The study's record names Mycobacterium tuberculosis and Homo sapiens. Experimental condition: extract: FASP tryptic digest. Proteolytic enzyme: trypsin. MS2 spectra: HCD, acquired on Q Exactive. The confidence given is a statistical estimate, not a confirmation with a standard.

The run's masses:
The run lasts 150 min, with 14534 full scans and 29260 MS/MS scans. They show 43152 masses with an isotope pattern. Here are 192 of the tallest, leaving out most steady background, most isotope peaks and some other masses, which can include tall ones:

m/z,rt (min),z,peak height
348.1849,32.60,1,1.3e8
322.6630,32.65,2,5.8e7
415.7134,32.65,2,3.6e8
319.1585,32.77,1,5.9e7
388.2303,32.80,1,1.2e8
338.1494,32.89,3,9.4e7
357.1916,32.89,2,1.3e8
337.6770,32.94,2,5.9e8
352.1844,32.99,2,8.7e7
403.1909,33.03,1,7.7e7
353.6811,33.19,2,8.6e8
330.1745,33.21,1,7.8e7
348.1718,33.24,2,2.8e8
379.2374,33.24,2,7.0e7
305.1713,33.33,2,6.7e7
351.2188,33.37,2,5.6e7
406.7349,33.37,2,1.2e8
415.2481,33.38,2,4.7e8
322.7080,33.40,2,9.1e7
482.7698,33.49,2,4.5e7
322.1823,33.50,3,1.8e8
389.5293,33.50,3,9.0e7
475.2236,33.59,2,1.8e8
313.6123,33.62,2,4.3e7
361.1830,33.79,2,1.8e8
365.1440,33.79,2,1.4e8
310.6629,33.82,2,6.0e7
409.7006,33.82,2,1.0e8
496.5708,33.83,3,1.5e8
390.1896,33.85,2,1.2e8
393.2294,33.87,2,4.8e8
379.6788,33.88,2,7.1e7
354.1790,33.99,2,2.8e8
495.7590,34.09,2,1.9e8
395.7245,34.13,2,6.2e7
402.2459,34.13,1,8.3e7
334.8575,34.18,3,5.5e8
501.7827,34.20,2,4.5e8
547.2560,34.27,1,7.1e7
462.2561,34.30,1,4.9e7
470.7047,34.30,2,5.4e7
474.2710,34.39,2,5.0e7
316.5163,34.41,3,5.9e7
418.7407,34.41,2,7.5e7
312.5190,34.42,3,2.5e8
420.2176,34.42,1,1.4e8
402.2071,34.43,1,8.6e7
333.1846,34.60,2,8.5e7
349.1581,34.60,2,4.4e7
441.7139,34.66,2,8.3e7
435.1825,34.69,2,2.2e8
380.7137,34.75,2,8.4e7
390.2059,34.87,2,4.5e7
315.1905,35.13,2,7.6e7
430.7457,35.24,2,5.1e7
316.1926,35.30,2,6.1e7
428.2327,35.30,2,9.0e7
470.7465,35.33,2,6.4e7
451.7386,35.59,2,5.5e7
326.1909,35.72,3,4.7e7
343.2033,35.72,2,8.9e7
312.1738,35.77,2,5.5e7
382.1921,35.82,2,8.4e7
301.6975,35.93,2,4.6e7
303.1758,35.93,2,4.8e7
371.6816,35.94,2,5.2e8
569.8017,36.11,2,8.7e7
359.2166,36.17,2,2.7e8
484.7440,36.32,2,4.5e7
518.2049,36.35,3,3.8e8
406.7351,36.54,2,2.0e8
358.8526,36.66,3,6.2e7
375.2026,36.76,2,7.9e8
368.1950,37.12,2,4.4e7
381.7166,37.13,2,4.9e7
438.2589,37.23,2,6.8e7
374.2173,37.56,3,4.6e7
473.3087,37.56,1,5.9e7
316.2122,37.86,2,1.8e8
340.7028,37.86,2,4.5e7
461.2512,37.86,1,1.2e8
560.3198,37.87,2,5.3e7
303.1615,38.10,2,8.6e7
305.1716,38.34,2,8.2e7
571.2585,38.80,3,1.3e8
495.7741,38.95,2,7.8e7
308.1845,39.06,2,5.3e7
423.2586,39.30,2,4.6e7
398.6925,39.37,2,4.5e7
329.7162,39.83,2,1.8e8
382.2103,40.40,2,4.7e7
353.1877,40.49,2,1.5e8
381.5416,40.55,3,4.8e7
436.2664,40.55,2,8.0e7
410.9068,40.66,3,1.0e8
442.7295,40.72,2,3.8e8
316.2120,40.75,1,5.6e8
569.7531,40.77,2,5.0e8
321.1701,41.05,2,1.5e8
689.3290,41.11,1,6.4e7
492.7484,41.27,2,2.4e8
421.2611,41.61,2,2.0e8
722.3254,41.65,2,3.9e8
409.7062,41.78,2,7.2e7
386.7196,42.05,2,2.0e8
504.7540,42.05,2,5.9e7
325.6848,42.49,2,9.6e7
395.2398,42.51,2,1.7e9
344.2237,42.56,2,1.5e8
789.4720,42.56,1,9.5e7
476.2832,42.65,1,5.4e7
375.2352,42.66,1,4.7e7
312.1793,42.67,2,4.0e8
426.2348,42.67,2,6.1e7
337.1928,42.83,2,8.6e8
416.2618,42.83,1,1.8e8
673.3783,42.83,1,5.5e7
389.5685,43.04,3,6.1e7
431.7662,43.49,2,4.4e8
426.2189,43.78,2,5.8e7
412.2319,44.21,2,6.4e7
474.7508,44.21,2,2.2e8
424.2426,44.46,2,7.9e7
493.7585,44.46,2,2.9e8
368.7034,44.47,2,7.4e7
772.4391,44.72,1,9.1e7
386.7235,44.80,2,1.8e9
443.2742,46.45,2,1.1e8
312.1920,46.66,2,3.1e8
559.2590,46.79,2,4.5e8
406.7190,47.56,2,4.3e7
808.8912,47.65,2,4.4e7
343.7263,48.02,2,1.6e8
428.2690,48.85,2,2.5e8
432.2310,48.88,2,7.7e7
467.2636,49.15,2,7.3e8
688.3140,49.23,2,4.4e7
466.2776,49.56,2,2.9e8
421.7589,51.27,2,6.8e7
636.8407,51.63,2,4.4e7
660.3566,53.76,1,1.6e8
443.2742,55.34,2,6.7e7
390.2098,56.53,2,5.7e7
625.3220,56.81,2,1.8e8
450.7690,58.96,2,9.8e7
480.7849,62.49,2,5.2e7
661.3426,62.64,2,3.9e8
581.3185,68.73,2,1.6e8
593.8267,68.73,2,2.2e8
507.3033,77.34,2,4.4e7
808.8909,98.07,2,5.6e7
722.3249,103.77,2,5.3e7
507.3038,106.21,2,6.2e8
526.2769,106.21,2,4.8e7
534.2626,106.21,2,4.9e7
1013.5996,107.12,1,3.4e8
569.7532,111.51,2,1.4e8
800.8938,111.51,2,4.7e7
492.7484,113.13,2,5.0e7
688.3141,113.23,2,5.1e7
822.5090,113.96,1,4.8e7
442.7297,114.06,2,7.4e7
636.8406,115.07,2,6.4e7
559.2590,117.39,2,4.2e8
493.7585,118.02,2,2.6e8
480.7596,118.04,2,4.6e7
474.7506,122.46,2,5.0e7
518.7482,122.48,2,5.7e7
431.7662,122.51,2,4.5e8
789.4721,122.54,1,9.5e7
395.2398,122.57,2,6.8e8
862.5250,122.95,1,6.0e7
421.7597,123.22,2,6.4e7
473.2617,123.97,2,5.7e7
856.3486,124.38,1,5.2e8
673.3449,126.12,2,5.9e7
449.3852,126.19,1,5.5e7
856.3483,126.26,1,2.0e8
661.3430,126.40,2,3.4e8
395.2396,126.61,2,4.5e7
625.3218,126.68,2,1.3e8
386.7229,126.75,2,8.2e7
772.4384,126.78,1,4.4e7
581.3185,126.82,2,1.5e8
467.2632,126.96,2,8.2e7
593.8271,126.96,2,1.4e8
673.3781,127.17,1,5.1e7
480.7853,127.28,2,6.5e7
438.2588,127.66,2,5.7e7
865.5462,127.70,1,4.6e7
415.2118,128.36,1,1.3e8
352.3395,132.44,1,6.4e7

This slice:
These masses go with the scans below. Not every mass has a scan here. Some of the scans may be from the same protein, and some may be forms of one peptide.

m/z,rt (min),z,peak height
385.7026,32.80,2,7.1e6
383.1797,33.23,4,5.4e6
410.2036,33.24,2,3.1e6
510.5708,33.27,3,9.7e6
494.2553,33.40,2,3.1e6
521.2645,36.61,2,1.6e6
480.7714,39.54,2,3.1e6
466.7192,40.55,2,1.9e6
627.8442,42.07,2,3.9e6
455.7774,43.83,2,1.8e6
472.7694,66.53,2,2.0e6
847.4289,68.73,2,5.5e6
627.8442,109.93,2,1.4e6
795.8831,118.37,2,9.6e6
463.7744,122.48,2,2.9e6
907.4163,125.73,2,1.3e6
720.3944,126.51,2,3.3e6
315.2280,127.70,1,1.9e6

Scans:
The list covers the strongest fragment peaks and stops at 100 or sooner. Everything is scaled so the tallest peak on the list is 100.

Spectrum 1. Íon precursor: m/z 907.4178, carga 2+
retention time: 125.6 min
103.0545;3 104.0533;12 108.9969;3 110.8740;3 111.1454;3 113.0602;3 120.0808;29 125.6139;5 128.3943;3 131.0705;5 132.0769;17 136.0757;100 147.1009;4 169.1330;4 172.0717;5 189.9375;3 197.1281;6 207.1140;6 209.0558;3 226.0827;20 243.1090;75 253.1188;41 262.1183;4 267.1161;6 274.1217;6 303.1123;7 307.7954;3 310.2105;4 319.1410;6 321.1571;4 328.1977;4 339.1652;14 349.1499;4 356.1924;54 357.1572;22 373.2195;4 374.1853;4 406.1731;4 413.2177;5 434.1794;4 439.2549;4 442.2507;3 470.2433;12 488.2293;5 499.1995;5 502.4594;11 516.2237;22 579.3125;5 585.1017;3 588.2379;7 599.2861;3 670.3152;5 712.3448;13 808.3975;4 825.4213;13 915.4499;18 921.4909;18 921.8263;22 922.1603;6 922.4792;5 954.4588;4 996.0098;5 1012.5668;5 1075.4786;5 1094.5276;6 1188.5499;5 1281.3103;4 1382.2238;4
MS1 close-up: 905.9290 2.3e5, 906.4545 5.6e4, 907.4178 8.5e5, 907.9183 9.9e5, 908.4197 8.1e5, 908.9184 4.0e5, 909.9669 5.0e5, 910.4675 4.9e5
Explained peaks:
| m/z | ion |
|---|---|
| 253.1188 | y2 +YA |
| 243.1090 | b2 +NQ |
| 356.1924 | b3 +L |
| 516.2237 | b4 +C[Carbamidomethyl] |
| 712.3448 | b6 +PV |
| 825.4213 | b7 +I |
| 226.0827 | b2-17 |
| 339.1652 | b3-17 |
| 499.1995 | b4-17 |
| 808.3975 | b7-17 |
| 1094.5276 | b10-18 |
| 328.1977 | a3 |
| 488.2293 | a4 |
| 169.1330 | internal-PV-28 |
| 172.0717 | internal-NG |
| 197.1281 | internal-PV |
| 262.1183 | internal-FN |
| 274.1217 | internal-LC[Carbamidomethyl] |
| 303.1123 | internal-NGM |
| 310.2105 | internal-PVI |
| 319.1410 | internal-FNG |
| 349.1499 | internal-SFN |
| 357.1572 | internal-C[Carbamidomethyl]PV |
| 406.1731 | internal-SFNG |
| 439.2549 | internal-PVIE |
| 470.2433 | internal-LC[Carbamidomethyl]PV |
| 104.0533 | M immonium |
| 120.0808 | F immonium |
| 136.0757 | Y immonium |
Assignment: NQLC[Carbamidomethyl]PVIEASFNGMYA
Estimated probability: 90%
Could also be: none close
Source protein: BPI fold-containing family B member 1 (BPIFB1, Q8TDL5)

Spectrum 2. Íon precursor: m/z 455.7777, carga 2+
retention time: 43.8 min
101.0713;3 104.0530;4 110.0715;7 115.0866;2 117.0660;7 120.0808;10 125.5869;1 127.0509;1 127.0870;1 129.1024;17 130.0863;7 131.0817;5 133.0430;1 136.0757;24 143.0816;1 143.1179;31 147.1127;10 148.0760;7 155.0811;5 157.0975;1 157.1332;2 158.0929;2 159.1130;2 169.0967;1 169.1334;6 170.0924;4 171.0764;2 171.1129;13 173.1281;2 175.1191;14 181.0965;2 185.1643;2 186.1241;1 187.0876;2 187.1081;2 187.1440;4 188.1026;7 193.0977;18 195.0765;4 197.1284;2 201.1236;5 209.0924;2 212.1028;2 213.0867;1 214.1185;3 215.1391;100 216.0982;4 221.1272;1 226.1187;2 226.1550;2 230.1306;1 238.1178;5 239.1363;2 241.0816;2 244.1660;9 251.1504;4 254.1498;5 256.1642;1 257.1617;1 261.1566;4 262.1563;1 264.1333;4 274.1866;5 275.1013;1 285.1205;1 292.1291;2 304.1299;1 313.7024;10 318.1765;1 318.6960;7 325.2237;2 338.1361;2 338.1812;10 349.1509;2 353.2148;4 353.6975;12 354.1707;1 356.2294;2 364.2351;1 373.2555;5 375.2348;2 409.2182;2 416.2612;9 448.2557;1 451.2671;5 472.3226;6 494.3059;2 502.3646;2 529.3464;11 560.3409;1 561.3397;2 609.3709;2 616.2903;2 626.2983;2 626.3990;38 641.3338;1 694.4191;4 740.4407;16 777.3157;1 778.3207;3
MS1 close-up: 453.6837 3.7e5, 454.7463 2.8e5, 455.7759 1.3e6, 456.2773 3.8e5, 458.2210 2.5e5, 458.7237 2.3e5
Explained peaks:
| m/z | ion |
|---|---|
| 175.1191 | y1 +R |
| 274.1866 | y2 +V |
| 373.2555 | y3 +V |
| 472.3226 | y4 +V |
| 529.3464 | y5 +G |
| 626.3990 | y6 +P |
| 313.7024 | y6^2 |
| 740.4407 | y7 +N |
| 171.1129 | b2 +AV |
| 158.0929 | y1-17 |
| 356.2294 | y3-17 |
| 609.3709 | y6-17 |
| 143.1179 | a2 |
| 257.1617 | a3 |
| 254.1498 | internal-PGV |
| 256.1642 | internal-GVV |
Assignment: AVNPGVVVR
Estimated probability: 99%
Could also be: none close
Source protein: Bactericidal permeability-increasing protein (BPI, P17213)

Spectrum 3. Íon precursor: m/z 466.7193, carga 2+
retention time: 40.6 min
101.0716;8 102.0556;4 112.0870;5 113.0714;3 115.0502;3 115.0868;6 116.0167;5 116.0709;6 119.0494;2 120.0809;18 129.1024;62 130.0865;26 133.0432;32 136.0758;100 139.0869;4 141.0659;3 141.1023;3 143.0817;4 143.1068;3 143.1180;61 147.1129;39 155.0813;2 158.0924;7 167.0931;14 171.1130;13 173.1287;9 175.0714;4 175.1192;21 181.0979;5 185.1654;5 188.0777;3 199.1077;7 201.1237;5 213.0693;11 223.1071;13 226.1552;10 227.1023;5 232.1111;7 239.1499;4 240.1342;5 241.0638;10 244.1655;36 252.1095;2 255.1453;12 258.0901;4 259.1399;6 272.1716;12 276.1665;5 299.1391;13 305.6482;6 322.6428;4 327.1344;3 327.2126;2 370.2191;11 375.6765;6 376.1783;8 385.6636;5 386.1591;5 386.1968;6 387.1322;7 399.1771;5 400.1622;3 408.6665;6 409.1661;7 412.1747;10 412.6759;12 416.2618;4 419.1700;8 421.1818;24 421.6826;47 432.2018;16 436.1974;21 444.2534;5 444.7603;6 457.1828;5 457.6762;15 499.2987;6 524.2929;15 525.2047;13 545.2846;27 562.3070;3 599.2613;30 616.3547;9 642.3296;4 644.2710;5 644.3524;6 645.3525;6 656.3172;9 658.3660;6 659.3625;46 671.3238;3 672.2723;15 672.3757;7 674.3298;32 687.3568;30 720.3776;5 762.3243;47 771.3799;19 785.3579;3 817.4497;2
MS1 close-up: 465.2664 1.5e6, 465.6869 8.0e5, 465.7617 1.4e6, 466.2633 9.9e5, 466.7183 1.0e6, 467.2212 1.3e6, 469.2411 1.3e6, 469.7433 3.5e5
Explained peaks:
| m/z | ion |
|---|---|
| 175.1192 | y1 +R |
| 276.1665 | y2 +T |
| 436.1974 | y3 +C[Carbamidomethyl] |
| 599.2613 | y4 +Y |
| 762.3243 | y5 +Y |
| 171.1130 | b2 +AV |
| 158.0924 | y1-17 |
| 259.1399 | y2-17 |
| 419.1700 | y3-17 |
| 143.1180 | a2 |
| 112.0870 | R-17 immonium |
| 133.0432 | C(cam) immonium |
| 136.0758 | Y immonium |
Assignment: AVYYC[Carbamidomethyl]TR
Estimated probability: 99%
Could also be: none close
Source protein: Immunoglobulin heavy variable 3-49 (IGHV3-49, A0A0A0MS15) (or a close relative)

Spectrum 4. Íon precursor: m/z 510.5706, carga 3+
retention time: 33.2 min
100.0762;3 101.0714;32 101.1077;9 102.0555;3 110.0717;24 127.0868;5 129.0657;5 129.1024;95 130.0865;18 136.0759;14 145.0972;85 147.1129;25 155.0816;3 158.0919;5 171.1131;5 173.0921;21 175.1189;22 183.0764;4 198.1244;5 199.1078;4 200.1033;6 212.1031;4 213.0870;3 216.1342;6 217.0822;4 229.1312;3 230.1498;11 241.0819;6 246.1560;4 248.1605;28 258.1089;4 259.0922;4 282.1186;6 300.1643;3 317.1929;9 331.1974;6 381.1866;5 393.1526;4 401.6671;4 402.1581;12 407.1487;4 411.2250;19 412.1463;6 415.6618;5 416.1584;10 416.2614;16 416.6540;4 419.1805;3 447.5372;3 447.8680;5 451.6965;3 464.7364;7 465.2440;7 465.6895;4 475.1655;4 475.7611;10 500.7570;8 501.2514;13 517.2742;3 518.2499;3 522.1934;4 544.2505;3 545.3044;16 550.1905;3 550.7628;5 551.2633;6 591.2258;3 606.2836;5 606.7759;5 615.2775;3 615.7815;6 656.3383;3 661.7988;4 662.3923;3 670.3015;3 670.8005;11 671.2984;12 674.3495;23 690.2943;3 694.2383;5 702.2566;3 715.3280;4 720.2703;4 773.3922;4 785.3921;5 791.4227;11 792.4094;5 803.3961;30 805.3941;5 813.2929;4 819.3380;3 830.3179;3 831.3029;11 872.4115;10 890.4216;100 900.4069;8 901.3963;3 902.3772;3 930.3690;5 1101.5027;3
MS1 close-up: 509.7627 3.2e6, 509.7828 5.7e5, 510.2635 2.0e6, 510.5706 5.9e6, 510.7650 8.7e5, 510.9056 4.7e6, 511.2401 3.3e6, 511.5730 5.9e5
Explained peaks:
| m/z | ion |
|---|---|
| 147.1129 | y1 +K |
| 248.1605 | y2 +T |
| 411.2250 | y3 +Y |
| 464.7364 | y8^2 |
| 550.7628 | y10^2 +GD |
| 615.2775 | y11^2 +E |
| 173.0921 | b2 +TA |
| 129.1024 | y1-18 |
| 130.0865 | y1-17 |
| 230.1498 | y2-18 |
| 773.3922 | y7-18 |
| 670.3015 | y12-18^2 |
| 670.8005 | y12-17^2 |
| 155.0816 | b2-18 |
| 145.0972 | a2 |
| 282.1186 | internal-HGS |
| 381.1866 | internal-GSHV |
| 419.1805 | internal-HGSH |
| 101.0714 | Q immonium |
| 101.1077 | K immonium |
| 102.0555 | E immonium |
| 110.0717 | H immonium |
| 136.0759 | Y immonium |
| 551.2633 | y10^2 13C |
| 671.2984 | y12-17^2 13C |
Assignment: TAQEGDHGSHVYTK
Estimated probability: 99%
Could also be: none close
Source protein: Alpha-2-macroglobulin (A2M, P01023)
Likely interfering peptide: KSEEEVAAR (2+), giving y1 175.1189, b2 216.1342, y2 246.1560, y3 317.1929, y4 416.2614, y5 545.3044, y6 674.3495, y8 890.4216

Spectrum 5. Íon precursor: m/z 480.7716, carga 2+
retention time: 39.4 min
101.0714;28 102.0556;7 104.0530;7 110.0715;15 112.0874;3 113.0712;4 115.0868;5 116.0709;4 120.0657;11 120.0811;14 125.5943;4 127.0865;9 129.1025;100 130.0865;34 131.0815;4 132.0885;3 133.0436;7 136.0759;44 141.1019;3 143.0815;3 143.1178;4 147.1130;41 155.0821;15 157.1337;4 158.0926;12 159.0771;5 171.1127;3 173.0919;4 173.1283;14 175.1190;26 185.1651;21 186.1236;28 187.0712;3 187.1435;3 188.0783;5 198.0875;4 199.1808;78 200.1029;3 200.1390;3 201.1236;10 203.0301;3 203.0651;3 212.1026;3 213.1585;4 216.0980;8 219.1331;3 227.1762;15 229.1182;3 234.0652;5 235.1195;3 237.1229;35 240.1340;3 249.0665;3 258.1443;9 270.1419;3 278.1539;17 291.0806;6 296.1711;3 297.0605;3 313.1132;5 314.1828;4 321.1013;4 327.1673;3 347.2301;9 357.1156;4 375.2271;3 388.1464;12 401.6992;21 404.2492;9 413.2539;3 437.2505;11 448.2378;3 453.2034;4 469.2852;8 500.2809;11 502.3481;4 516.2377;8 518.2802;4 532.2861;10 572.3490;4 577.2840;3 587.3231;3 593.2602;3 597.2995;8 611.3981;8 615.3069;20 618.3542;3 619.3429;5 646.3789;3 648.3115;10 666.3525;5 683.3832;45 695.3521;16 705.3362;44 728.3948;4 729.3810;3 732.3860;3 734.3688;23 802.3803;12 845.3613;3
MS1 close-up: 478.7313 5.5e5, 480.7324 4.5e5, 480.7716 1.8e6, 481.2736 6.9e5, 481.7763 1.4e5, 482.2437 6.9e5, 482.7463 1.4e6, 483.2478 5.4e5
Explained peaks:
| m/z | ion |
|---|---|
| 120.0657 | y1 +T |
| 219.1331 | y2 +V |
| 347.2301 | y3 +K |
| 404.2492 | y4 +G |
| 619.3429 | y6 +SQ |
| 734.3688 | y7 +D |
| 227.1762 | b2 +LL |
| 102.0556 | y1-18 |
| 201.1236 | y2-18 |
| 258.1443 | y5-17^2 |
| 199.1808 | a2 |
| 101.0714 | Q immonium |
Assignment: LLDSQGKVT
Estimated probability: 80%
Could also be: none close
Source protein: BPI fold-containing family B member 1 (BPIFB1, Q8TDL5), if the peptide is right

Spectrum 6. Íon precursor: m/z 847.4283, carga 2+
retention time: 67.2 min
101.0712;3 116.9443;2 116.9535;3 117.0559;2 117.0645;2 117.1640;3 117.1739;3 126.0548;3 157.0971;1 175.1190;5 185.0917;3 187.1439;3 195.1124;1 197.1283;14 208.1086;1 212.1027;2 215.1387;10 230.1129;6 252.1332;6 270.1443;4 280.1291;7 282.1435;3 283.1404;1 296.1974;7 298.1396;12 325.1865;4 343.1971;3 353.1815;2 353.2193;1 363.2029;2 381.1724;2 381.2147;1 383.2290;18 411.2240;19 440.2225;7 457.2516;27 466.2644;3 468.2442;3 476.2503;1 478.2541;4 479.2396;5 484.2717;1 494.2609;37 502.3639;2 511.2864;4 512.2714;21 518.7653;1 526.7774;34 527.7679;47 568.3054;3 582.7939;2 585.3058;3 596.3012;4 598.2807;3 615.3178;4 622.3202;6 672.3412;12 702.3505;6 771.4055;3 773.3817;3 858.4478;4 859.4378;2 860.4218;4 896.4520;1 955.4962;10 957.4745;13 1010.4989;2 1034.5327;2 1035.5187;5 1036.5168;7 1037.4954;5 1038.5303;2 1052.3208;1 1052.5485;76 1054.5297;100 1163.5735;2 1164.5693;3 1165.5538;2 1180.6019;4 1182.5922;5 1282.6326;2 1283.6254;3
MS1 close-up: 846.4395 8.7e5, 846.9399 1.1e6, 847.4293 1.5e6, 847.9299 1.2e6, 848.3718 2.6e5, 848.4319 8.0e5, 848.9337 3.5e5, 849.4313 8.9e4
Explained peaks: -
Assignment: no peptide assigned

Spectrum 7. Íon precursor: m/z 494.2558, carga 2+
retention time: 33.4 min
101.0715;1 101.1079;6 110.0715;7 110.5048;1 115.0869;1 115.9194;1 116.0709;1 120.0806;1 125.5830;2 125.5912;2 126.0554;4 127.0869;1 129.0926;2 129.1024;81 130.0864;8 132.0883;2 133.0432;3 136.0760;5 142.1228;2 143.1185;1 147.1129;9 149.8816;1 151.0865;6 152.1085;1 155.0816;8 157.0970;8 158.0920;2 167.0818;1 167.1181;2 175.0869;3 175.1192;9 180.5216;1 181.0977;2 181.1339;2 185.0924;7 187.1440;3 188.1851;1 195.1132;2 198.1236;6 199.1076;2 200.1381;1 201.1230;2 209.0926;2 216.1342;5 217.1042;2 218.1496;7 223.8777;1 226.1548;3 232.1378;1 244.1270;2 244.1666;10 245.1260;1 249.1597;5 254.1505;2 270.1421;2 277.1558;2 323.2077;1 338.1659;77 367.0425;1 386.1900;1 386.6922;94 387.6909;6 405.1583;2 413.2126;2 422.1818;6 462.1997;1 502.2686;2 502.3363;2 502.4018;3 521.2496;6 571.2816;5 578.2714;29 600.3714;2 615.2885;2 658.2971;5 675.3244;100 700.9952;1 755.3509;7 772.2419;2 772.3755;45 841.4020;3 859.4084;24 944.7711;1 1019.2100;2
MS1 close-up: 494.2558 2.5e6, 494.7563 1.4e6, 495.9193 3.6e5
Explained peaks:
| m/z | ion |
|---|---|
| 175.1192 | y1 +R |
| 422.1818 | y3 +C[Carbamidomethyl]S |
| 521.2496 | y4 +V |
| 578.2714 | y5 +G |
| 675.3244 | y6 +P |
| 338.1659 | y6^2 |
| 772.3755 | y7 +P |
| 386.6922 | y7^2 |
| 859.4084 | y8 +S |
| 216.1342 | b2 +KS |
| 158.0920 | y1-17 |
| 245.1260 | y2-17 |
| 405.1583 | y3-17 |
| 658.2971 | y6-17 |
| 755.3509 | y7-17 |
| 841.4020 | y8-18 |
| 198.1236 | b2-18 |
| 199.1076 | b2-17 |
| 101.1079 | a1 |
| 127.0869 | internal-PG-28 |
| 129.1024 | internal-GV-28 |
| 155.0816 | internal-PG |
| 157.0970 | internal-GV |
| 167.0818 | internal-SP-18 |
| 167.1181 | internal-PP-28 |
| 185.0924 | internal-SP |
| 195.1132 | internal-PP |
| 254.1505 | internal-PGV |
| 133.0432 | C(cam) immonium |
Assignment: KSPPGVC[Carbamidomethyl]SR
Estimated probability: 99%
Could also be: none close
Source protein: Alpha-2-antiplasmin (SERPINF2, P08697)

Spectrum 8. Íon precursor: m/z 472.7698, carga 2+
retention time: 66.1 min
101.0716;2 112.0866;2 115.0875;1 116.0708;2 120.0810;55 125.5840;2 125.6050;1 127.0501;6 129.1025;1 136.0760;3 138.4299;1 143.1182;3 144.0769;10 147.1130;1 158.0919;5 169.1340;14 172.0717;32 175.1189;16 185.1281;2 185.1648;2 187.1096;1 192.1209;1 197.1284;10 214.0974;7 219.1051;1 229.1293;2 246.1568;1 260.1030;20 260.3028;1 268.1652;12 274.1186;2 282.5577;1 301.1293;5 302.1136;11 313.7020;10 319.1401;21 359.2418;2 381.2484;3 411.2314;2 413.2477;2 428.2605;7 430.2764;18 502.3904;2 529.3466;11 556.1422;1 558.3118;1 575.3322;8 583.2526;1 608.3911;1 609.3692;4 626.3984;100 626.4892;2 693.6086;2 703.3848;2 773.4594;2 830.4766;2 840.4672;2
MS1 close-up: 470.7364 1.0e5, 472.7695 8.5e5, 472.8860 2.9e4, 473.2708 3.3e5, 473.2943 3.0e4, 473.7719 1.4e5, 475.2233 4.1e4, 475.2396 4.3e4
Explained peaks:
| m/z | ion |
|---|---|
| 175.1189 | y1 +R |
| 246.1568 | y2 +A |
| 359.2418 | y3 +L |
| 430.2764 | y4 +A |
| 529.3466 | y5 +V |
| 626.3984 | y6 +P |
| 313.7020 | y6^2 |
| 773.4594 | y7 +F |
| 172.0717 | b2 +NG |
| 319.1401 | b3 +F |
| 158.0919 | y1-17 |
| 229.1293 | y2-17 |
| 413.2477 | y4-17 |
| 609.3692 | y6-17 |
| 301.1293 | b3-18 |
| 302.1136 | b3-17 |
| 144.0769 | a2 |
| 169.1340 | internal-PV-28 |
| 185.1281 | internal-AL |
| 197.1284 | internal-PV |
| 268.1652 | internal-PVA |
| 381.2484 | internal-PVAL |
| 112.0866 | R-17 immonium |
| 120.0810 | F immonium |
Assignment: NGFPVALAR
Estimated probability: 99%
Could also be: none close
Source protein: Myeloperoxidase (MPO, P05164)

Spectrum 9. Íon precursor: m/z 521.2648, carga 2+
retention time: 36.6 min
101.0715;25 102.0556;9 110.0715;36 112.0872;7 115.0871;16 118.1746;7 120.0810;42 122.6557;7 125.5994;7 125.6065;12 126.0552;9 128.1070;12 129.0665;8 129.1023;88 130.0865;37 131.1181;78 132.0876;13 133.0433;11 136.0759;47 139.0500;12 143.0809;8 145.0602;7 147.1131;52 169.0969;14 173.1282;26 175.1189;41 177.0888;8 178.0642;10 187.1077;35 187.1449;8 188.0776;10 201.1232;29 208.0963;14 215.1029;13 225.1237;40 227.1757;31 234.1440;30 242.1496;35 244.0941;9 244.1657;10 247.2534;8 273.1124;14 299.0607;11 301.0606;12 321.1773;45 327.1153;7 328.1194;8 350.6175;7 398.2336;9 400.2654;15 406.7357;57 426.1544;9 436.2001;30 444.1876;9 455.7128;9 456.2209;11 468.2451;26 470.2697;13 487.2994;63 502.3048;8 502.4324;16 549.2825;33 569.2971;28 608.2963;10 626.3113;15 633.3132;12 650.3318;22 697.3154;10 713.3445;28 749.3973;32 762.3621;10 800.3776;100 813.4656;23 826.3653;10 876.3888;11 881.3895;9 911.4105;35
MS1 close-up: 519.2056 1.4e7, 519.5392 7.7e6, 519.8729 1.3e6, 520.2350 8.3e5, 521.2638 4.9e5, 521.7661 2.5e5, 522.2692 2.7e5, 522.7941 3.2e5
Explained peaks:
| m/z | ion |
|---|---|
| 147.1131 | y1 +K |
| 234.1440 | y2 +S |
| 321.1773 | y3 +S |
| 468.2451 | y4 +F |
| 569.2971 | y5 +T |
| 626.3113 | y6 +G |
| 713.3445 | y7 +S |
| 800.3776 | y8 +S |
| 242.1496 | b2 +IQ |
| 129.1023 | y1-18 |
| 130.0865 | y1-17 |
| 608.2963 | y6-18 |
| 911.4105 | y9-17 |
| 455.7128 | y9-18^2 |
| 225.1237 | b2-17 |
| 101.0715 | Q immonium |
| 120.0810 | F immonium |
Assignment: IQSSGTFSSK
Estimated probability: 99%
Could also be: none close
Source protein: Alpha-2-macroglobulin (A2M, P01023)

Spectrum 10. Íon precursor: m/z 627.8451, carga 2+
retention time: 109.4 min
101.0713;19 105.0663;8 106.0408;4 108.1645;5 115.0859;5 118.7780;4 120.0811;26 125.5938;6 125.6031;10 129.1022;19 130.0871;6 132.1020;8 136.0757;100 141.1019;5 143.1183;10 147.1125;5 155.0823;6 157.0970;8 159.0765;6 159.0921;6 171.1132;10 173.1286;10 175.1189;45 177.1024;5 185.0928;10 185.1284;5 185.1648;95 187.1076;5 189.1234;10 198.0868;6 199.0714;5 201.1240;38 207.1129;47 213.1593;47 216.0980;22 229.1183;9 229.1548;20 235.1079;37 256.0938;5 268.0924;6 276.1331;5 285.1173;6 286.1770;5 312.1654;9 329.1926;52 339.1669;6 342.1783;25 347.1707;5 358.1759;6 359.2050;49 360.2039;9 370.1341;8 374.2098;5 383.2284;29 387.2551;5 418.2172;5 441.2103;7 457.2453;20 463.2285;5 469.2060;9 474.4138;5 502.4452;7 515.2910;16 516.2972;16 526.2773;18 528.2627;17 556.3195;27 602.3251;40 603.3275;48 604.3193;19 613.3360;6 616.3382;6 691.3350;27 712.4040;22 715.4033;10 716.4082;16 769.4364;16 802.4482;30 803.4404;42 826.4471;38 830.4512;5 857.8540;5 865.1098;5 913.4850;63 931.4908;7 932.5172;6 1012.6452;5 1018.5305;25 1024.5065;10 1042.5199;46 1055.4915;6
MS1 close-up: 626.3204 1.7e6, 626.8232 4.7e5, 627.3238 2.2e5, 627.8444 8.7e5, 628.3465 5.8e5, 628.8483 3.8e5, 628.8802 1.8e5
Explained peaks: -
Assignment: no reliable match

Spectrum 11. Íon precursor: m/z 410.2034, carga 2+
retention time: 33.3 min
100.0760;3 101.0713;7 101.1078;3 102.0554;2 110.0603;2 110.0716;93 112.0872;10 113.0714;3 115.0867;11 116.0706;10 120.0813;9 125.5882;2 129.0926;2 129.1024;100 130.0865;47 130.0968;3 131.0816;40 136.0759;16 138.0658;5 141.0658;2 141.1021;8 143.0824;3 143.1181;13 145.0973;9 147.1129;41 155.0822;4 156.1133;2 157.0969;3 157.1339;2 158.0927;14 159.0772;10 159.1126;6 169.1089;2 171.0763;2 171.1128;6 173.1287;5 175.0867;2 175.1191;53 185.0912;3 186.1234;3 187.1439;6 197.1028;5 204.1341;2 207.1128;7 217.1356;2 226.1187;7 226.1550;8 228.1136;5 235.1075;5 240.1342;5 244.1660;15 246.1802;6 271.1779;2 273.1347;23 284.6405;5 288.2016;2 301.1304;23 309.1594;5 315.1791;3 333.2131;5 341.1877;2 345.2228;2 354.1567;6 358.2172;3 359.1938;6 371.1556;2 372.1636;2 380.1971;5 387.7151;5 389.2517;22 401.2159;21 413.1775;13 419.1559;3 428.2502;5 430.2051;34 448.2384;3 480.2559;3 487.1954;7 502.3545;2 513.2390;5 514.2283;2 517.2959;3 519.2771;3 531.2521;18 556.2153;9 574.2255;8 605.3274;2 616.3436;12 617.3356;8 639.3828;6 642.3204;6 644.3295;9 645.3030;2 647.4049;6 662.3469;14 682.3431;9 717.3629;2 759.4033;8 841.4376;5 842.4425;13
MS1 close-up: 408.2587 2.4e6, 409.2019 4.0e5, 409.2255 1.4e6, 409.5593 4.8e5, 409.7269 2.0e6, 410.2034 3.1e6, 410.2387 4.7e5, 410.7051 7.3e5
Explained peaks:
| m/z | ion |
|---|---|
| 147.1129 | y1 +K |
| 246.1802 | y2 +V |
| 333.2131 | y3 +S |
| 448.2384 | y4 +D |
| 519.2771 | y5 +A |
| 682.3431 | y6 +Y |
| 301.1304 | b2 +HY |
| 372.1636 | b3 +A |
| 487.1954 | b4 +D |
| 574.2255 | b5 +S |
| 129.1024 | y1-18 |
| 130.0865 | y1-17 |
| 354.1567 | b3-18 |
| 556.2153 | b5-18 |
| 273.1347 | a2 |
| 101.1078 | K immonium |
| 110.0716 | H immonium |
| 136.0759 | Y immonium |
Assignment: HYADSVK
Estimated probability: 99%
Could also be: none close
Source protein: Probable non-functional immunoglobulin heavy variable 3-35 (IGHV3-35, A0A0C4DH35)

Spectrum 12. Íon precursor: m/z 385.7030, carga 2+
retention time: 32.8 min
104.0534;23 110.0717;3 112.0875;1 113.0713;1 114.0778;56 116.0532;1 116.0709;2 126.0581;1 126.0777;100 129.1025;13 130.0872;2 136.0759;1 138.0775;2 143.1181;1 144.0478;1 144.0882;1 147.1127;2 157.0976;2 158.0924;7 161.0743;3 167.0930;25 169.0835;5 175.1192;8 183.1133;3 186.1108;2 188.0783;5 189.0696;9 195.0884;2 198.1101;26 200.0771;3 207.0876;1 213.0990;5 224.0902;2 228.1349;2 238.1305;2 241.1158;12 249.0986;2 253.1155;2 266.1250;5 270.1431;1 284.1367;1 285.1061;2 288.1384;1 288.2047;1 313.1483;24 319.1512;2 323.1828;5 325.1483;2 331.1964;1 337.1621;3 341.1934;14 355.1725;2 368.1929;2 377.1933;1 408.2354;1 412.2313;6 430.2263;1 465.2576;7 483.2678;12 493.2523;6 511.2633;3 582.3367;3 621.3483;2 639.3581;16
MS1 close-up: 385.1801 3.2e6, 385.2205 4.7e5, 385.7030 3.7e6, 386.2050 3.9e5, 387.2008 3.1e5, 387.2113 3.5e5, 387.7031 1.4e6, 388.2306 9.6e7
Explained peaks:
| m/z | ion |
|---|---|
| 147.1127 | y1 +K |
| 341.1934 | y2 +H[Carbamidomethyl] |
| 412.2313 | y3 +A |
| 483.2678 | y4 +A |
| 582.3367 | y5 +V |
| 639.3581 | y6 +G |
| 189.0696 | b2 +MG |
| 288.1384 | b3 +V |
| 129.1025 | y1-18 |
| 130.0872 | y1-17 |
| 323.1828 | y2-18 |
| 465.2576 | y4-18 |
| 161.0743 | a2 |
| 377.1933 | precursor-17^2 |
| 228.1349 | internal-GVA |
| 337.1621 | internal-AAH[Carbamidomethyl] |
| 104.0534 | M immonium |
| 110.0717 | H immonium |
Assignment: MGVAAH[Carbamidomethyl]K
Estimated probability: 75%
Could also be: none close
Source protein: Protein S100-A8 (S100A8, P05109), if the peptide is right

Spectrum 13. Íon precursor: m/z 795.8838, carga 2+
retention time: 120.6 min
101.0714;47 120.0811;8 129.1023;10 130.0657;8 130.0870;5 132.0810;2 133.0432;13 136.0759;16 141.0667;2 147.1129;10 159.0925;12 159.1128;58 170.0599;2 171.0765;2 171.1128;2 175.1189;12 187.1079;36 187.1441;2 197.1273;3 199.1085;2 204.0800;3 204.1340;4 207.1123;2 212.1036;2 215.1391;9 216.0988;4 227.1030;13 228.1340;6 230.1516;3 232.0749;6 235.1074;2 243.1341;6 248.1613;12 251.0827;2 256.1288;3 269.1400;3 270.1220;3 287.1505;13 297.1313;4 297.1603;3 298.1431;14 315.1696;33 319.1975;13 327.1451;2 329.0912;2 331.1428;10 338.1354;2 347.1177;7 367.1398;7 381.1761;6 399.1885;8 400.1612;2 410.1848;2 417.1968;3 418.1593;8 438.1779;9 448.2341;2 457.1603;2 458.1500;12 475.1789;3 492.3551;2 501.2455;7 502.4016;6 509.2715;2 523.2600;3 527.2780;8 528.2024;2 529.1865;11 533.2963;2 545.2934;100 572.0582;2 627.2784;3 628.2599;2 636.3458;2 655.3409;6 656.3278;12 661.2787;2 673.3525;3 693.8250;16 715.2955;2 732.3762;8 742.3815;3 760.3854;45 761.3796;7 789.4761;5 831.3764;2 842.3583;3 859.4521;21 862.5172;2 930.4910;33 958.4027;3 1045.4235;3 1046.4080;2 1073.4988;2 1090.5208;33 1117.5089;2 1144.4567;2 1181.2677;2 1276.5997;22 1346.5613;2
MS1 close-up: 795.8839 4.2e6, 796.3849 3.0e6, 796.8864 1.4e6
Explained peaks:
| m/z | ion |
|---|---|
| 147.1129 | y1 +K |
| 248.1613 | y2 +T |
| 319.1975 | y3 +A |
| 545.2934 | y5 +PE |
| 673.3525 | y6 +Q |
| 760.3854 | y7 +S |
| 859.4521 | y8 +V |
| 930.4910 | y9 +A |
| 1090.5208 | y10 +C[Carbamidomethyl] |
| 1276.5997 | y11 +W |
| 187.1079 | b2 +SV |
| 315.1696 | b3 +Q |
| 501.2455 | b4 +W |
| 661.2787 | b5 +C[Carbamidomethyl] |
| 831.3764 | b7 +AV |
| 129.1023 | y1-18 |
| 130.0870 | y1-17 |
| 230.1516 | y2-18 |
| 527.2780 | y5-18 |
| 655.3409 | y6-18 |
| 656.3278 | y6-17 |
| 1073.4988 | y10-17 |
| 693.8250 | y12-18^2 |
| 298.1431 | b3-17 |
| 159.1128 | a2 |
| 171.1128 | internal-AV |
| 199.1085 | internal-PE-28 |
| 204.0800 | internal-C[Carbamidomethyl]A-28 |
| 216.0988 | internal-SQ |
| 227.1030 | internal-PE |
| 228.1340 | internal-VQ |
| 232.0749 | internal-C[Carbamidomethyl]A |
| 331.1428 | internal-C[Carbamidomethyl]AV |
| 347.1177 | internal-WC[Carbamidomethyl] |
| 399.1885 | internal-PEAT |
| 475.1789 | internal-QWC[Carbamidomethyl] |
| 101.0714 | Q immonium |
| 133.0432 | C(cam) immonium |
| 159.0925 | W immonium |
Assignment: SVQWC[Carbamidomethyl]AVSQPEATK
Estimated probability: 99%
Could also be: none close
Source protein: Lactotransferrin (LTF, P02788)

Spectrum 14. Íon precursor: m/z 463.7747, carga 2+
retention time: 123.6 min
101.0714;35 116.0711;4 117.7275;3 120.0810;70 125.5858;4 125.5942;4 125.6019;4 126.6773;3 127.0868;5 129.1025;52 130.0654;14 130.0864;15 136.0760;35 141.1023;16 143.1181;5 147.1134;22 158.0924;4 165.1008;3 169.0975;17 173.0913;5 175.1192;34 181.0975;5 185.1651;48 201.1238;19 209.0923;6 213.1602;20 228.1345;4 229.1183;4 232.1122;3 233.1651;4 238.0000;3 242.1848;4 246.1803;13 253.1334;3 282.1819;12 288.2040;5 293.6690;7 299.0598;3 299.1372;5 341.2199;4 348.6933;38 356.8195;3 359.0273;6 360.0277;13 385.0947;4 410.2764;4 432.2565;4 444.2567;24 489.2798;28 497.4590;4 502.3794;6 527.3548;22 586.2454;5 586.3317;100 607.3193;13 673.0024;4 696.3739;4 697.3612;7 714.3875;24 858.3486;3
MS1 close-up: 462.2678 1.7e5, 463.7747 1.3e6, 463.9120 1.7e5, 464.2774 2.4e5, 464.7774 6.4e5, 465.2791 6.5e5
Explained peaks:
| m/z | ion |
|---|---|
| 175.1192 | y1 +R |
| 288.2040 | y2 +L |
| 432.2565 | y4 +GS |
| 489.2798 | y5 +G |
| 586.3317 | y6 +P |
| 293.6690 | y6^2 |
| 714.3875 | y7 +Q |
| 213.1602 | b2 +LV |
| 341.2199 | b3 +Q |
| 158.0924 | y1-17 |
| 696.3739 | y7-18 |
| 697.3612 | y7-17 |
| 348.6933 | y7-18^2 |
| 185.1651 | a2 |
| 299.1372 | internal-PGGS |
| 101.0714 | Q immonium |
Assignment: LVQPGGSLR
Estimated probability: 99%
Could also be: none close
Source protein: Immunoglobulin heavy variable 3-23 (IGHV3-23, P01764) (or a close relative)

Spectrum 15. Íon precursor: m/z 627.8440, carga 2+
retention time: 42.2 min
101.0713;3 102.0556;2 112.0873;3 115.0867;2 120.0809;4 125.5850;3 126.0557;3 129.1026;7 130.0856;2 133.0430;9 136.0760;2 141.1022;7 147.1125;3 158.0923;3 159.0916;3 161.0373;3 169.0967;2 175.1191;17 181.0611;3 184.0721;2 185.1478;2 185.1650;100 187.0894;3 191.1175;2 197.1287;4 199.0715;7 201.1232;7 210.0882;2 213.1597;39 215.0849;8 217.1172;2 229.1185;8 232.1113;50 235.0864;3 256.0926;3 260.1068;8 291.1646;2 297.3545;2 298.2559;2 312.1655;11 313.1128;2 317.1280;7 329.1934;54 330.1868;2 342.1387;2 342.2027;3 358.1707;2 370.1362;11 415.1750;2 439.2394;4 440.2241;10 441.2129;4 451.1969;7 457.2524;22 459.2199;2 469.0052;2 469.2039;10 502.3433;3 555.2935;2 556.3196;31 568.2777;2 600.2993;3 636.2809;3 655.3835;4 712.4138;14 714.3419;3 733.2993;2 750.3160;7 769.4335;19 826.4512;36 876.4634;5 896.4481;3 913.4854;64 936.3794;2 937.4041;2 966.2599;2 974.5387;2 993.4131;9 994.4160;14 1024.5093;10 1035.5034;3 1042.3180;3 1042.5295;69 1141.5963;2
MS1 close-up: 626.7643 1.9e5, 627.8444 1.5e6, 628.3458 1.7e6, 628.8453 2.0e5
Explained peaks:
| m/z | ion |
|---|---|
| 175.1191 | y1 +R |
| 329.1934 | y3 +PG |
| 457.2524 | y4 +Q |
| 556.3196 | y5 +V |
| 655.3835 | y6 +V |
| 712.4138 | y7 +G |
| 769.4335 | y8 +G |
| 826.4512 | y9 +G |
| 913.4854 | y10 +S |
| 1042.5295 | y11 +E |
| 1141.5963 | y12 +V |
| 213.1597 | b2 +LV |
| 342.2027 | b3 +E |
| 600.2993 | b7 |
| 158.0923 | y1-17 |
| 312.1655 | y3-17 |
| 439.2394 | y4-18 |
| 440.2241 | y4-17 |
| 1024.5093 | y11-18 |
| 185.1650 | a2 |
| 201.1232 | internal-VE-28 |
| 229.1185 | internal-VE |
| 101.0713 | Q immonium |
| 102.0556 | E immonium |
| 112.0873 | R-17 immonium |
Assignment: LVESGGGVVQPGR
Estimated probability: 99%
Could also be: none close
Source protein: Immunoglobulin heavy variable 3-30-5 (IGHV3-30-5, P0DP03) (or a close relative)

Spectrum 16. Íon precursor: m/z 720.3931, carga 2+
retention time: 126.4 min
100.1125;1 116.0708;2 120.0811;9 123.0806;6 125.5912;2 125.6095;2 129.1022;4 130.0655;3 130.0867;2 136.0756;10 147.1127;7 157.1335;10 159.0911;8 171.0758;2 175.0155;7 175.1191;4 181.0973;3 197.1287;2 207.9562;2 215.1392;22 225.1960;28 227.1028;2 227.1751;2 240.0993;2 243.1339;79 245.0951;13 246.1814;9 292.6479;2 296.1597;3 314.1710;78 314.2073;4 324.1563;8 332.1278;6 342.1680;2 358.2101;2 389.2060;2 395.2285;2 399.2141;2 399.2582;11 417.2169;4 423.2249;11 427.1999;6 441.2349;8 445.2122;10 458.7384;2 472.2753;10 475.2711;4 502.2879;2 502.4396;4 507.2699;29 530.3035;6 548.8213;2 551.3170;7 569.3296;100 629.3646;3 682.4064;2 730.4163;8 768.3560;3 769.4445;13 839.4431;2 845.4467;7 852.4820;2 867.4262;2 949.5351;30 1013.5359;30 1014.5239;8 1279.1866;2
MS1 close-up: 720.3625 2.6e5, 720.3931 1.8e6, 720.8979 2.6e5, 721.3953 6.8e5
Explained peaks:
| m/z | ion |
|---|---|
| 147.1127 | y1 +K |
| 246.1814 | y2 +V |
| 472.2753 | y4 +PE |
| 569.3296 | y5 +P |
| 682.4064 | y6 +I |
| 769.4445 | y7 +S |
| 1013.5359 | y9 +PM[Oxidation] |
| 507.2699 | y9^2 |
| 243.1339 | b2 +LE |
| 314.1710 | b3 +A |
| 129.1022 | y1-18 |
| 130.0867 | y1-17 |
| 551.3170 | y5-18 |
| 852.4820 | y8-64 |
| 949.5351 | y9-64 |
| 475.2711 | y9-64^2 |
| 296.1597 | b3-18 |
| 215.1392 | a2 |
| 227.1028 | internal-PE |
| 245.0951 | internal-PM[Oxidation] |
| 324.1563 | internal-PPE |
| 332.1278 | internal-PM[Oxidation]S |
| 395.2285 | internal-SIPP |
| 423.2249 | internal-PPEV |
| 445.2122 | internal-IPM[Oxidation]S |
Assignment: LEAIPM[Oxidation]SIPPEVK
Estimated probability: 99%
Could also be: none close
Source protein: Alpha-1-antitrypsin (SERPINA1, P01009)

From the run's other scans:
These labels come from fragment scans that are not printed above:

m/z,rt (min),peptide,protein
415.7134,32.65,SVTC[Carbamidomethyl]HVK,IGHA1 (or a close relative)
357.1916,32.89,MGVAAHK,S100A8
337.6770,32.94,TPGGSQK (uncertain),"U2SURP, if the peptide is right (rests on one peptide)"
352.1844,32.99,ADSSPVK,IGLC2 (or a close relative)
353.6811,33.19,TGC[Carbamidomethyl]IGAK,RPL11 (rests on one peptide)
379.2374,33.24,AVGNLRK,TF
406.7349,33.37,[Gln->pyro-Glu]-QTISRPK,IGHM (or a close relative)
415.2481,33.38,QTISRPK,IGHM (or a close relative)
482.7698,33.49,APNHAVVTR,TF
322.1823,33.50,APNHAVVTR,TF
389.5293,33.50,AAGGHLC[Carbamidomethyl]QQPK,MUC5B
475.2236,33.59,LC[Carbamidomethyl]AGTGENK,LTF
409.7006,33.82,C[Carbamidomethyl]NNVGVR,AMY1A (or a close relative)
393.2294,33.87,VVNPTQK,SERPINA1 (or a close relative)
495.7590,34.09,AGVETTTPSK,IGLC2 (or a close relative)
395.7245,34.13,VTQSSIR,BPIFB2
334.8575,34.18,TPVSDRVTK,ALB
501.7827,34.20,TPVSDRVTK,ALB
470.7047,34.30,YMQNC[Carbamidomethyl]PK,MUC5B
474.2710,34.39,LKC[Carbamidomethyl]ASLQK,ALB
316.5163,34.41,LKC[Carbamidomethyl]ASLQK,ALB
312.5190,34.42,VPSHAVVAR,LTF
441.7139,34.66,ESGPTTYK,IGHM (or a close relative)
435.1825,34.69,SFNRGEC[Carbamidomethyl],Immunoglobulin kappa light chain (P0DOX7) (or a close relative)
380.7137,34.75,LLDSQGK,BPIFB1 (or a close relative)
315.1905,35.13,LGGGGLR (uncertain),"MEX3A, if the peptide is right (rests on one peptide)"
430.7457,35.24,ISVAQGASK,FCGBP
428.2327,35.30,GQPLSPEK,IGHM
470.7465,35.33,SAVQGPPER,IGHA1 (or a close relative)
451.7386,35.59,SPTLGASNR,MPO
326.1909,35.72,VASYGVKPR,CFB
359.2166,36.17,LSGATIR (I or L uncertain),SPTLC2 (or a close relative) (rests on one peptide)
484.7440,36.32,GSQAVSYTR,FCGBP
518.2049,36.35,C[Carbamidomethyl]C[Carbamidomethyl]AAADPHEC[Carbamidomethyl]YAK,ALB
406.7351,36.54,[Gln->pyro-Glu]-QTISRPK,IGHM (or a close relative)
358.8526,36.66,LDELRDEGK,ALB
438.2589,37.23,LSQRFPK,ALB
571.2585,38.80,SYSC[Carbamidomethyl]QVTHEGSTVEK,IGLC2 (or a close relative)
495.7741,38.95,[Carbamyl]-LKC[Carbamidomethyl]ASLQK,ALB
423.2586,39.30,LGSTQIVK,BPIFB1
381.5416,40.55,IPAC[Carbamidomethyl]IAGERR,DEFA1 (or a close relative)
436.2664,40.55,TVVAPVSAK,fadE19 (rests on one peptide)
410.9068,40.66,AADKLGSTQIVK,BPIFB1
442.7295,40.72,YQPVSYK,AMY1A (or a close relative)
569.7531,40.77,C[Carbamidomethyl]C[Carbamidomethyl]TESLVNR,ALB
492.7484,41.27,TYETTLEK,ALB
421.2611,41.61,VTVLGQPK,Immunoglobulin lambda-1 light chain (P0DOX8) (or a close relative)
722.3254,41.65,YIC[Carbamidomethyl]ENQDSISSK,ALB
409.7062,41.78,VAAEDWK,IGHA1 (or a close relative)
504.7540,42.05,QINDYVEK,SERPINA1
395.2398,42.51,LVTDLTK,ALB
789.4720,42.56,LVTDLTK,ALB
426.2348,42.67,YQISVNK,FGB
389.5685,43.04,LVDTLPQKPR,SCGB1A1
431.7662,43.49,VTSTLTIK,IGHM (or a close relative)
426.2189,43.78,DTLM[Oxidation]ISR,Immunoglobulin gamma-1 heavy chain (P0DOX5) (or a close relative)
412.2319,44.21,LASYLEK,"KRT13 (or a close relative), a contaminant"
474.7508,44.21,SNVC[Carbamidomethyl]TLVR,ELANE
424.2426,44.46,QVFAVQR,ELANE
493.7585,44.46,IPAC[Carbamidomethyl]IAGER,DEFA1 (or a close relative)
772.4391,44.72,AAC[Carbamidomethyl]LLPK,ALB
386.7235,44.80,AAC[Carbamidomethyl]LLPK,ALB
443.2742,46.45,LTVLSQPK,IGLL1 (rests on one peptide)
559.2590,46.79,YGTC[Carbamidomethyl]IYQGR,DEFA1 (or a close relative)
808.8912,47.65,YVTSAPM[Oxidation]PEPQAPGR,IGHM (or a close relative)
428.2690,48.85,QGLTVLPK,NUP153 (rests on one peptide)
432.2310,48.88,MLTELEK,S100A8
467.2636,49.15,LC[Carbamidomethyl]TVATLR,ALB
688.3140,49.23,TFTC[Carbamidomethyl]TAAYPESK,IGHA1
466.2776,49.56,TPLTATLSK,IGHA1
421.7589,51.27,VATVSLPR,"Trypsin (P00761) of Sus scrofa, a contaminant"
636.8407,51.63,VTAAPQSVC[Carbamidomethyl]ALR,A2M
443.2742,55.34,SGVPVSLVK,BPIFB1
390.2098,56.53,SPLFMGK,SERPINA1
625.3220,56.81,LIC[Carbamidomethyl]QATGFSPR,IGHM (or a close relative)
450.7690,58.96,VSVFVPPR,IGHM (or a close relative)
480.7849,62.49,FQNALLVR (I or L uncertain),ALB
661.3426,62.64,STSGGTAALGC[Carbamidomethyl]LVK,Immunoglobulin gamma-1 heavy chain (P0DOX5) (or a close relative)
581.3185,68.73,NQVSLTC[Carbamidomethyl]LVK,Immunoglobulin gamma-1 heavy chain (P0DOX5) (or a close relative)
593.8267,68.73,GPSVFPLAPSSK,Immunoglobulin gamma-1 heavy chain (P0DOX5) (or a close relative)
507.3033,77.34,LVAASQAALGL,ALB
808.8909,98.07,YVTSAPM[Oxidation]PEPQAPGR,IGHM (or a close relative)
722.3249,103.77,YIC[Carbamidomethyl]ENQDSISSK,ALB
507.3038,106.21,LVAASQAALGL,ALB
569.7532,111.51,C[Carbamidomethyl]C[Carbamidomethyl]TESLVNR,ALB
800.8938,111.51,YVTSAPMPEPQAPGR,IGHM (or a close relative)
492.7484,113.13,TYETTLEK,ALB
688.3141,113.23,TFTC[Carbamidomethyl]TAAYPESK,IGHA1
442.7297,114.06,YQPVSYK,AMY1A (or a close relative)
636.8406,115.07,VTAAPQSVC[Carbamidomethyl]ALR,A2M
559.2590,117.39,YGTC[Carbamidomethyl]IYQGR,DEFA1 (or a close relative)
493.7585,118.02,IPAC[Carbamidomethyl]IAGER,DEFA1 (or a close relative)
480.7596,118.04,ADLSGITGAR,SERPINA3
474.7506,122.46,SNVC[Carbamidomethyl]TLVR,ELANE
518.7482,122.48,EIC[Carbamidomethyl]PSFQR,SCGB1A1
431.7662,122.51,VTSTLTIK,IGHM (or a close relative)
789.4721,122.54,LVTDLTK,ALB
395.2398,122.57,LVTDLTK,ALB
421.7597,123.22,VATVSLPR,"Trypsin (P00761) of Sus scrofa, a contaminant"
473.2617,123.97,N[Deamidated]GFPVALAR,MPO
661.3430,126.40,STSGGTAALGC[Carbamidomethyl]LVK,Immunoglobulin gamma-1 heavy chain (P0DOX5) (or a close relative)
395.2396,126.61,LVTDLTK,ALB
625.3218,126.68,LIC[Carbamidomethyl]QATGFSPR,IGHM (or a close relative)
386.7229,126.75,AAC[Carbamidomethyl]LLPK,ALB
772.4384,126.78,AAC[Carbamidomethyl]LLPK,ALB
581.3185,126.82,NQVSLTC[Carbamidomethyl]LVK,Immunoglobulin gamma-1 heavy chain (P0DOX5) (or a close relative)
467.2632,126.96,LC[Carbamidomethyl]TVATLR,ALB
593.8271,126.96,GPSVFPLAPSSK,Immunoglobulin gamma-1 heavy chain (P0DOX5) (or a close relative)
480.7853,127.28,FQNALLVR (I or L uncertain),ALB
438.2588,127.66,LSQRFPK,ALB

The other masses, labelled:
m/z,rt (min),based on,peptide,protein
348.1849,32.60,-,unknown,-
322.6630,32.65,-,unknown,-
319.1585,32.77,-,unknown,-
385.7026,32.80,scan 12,MGVAAH[Carbamidomethyl]K (uncertain),"S100A8, if the peptide is right"
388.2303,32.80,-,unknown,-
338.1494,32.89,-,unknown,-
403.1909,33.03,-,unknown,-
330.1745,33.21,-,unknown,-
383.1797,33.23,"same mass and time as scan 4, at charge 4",TAQEGDHGSHVYTK,A2M
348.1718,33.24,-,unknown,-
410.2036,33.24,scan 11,HYADSVK,IGHV3-35
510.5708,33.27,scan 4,TAQEGDHGSHVYTK,A2M
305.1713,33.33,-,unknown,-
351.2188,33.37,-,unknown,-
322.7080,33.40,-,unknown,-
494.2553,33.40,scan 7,KSPPGVC[Carbamidomethyl]SR,SERPINF2
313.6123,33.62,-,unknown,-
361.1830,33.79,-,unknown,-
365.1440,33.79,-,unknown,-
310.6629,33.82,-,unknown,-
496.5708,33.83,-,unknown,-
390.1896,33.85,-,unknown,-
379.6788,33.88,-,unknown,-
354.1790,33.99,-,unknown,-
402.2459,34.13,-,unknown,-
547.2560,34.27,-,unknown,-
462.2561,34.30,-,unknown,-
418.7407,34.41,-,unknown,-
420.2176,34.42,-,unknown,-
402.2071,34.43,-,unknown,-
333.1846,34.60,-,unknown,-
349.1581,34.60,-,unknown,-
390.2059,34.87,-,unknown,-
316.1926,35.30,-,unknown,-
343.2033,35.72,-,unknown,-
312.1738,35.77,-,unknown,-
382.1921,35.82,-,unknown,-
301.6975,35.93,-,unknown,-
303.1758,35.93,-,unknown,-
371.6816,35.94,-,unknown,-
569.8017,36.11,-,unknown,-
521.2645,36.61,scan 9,IQSSGTFSSK,A2M
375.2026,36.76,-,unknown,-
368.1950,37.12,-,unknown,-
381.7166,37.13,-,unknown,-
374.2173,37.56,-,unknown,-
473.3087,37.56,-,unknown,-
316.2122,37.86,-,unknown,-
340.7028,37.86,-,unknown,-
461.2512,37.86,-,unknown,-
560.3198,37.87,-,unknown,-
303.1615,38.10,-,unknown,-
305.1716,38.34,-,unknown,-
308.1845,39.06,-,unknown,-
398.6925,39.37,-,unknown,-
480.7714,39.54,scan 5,LLDSQGKVT (uncertain),"BPIFB1, if the peptide is right"
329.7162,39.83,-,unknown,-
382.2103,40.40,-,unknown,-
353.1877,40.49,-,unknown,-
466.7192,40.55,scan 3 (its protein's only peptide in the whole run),AVYYC[Carbamidomethyl]TR,IGHV3-49 (or a close relative) (rests on one peptide)
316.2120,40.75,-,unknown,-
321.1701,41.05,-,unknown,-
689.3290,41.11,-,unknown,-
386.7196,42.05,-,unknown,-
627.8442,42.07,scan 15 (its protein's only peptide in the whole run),LVESGGGVVQPGR,IGHV3-30-5 (or a close relative) (rests on one peptide)
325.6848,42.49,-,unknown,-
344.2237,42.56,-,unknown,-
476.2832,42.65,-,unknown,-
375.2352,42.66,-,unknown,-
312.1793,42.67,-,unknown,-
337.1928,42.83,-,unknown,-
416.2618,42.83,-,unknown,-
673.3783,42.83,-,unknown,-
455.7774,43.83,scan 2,AVNPGVVVR,BPI
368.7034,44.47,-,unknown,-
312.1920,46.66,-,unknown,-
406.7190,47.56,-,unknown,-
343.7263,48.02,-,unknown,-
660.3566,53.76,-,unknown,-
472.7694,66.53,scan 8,NGFPVALAR,MPO
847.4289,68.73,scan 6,unknown,-
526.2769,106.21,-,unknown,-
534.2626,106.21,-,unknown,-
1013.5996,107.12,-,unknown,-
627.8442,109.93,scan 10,unknown,-
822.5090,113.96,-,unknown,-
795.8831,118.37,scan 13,SVQWC[Carbamidomethyl]AVSQPEATK,LTF
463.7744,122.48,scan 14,LVQPGGSLR,IGHV3-23 (or a close relative)
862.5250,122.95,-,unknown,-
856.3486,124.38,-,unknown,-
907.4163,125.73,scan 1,NQLC[Carbamidomethyl]PVIEASFNGMYA,BPIFB1
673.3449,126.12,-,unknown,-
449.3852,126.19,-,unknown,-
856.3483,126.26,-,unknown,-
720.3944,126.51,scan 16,LEAIPM[Oxidation]SIPPEVK,SERPINA1
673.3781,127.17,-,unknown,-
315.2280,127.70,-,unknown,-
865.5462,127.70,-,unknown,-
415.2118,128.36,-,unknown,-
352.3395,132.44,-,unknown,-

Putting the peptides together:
- Scans 4 and 9: 2 peptides of Alpha-2-macroglobulin (A2M, P01023). These scans cover residues 1134-1147 and 1280-1289 of its 1474 residues.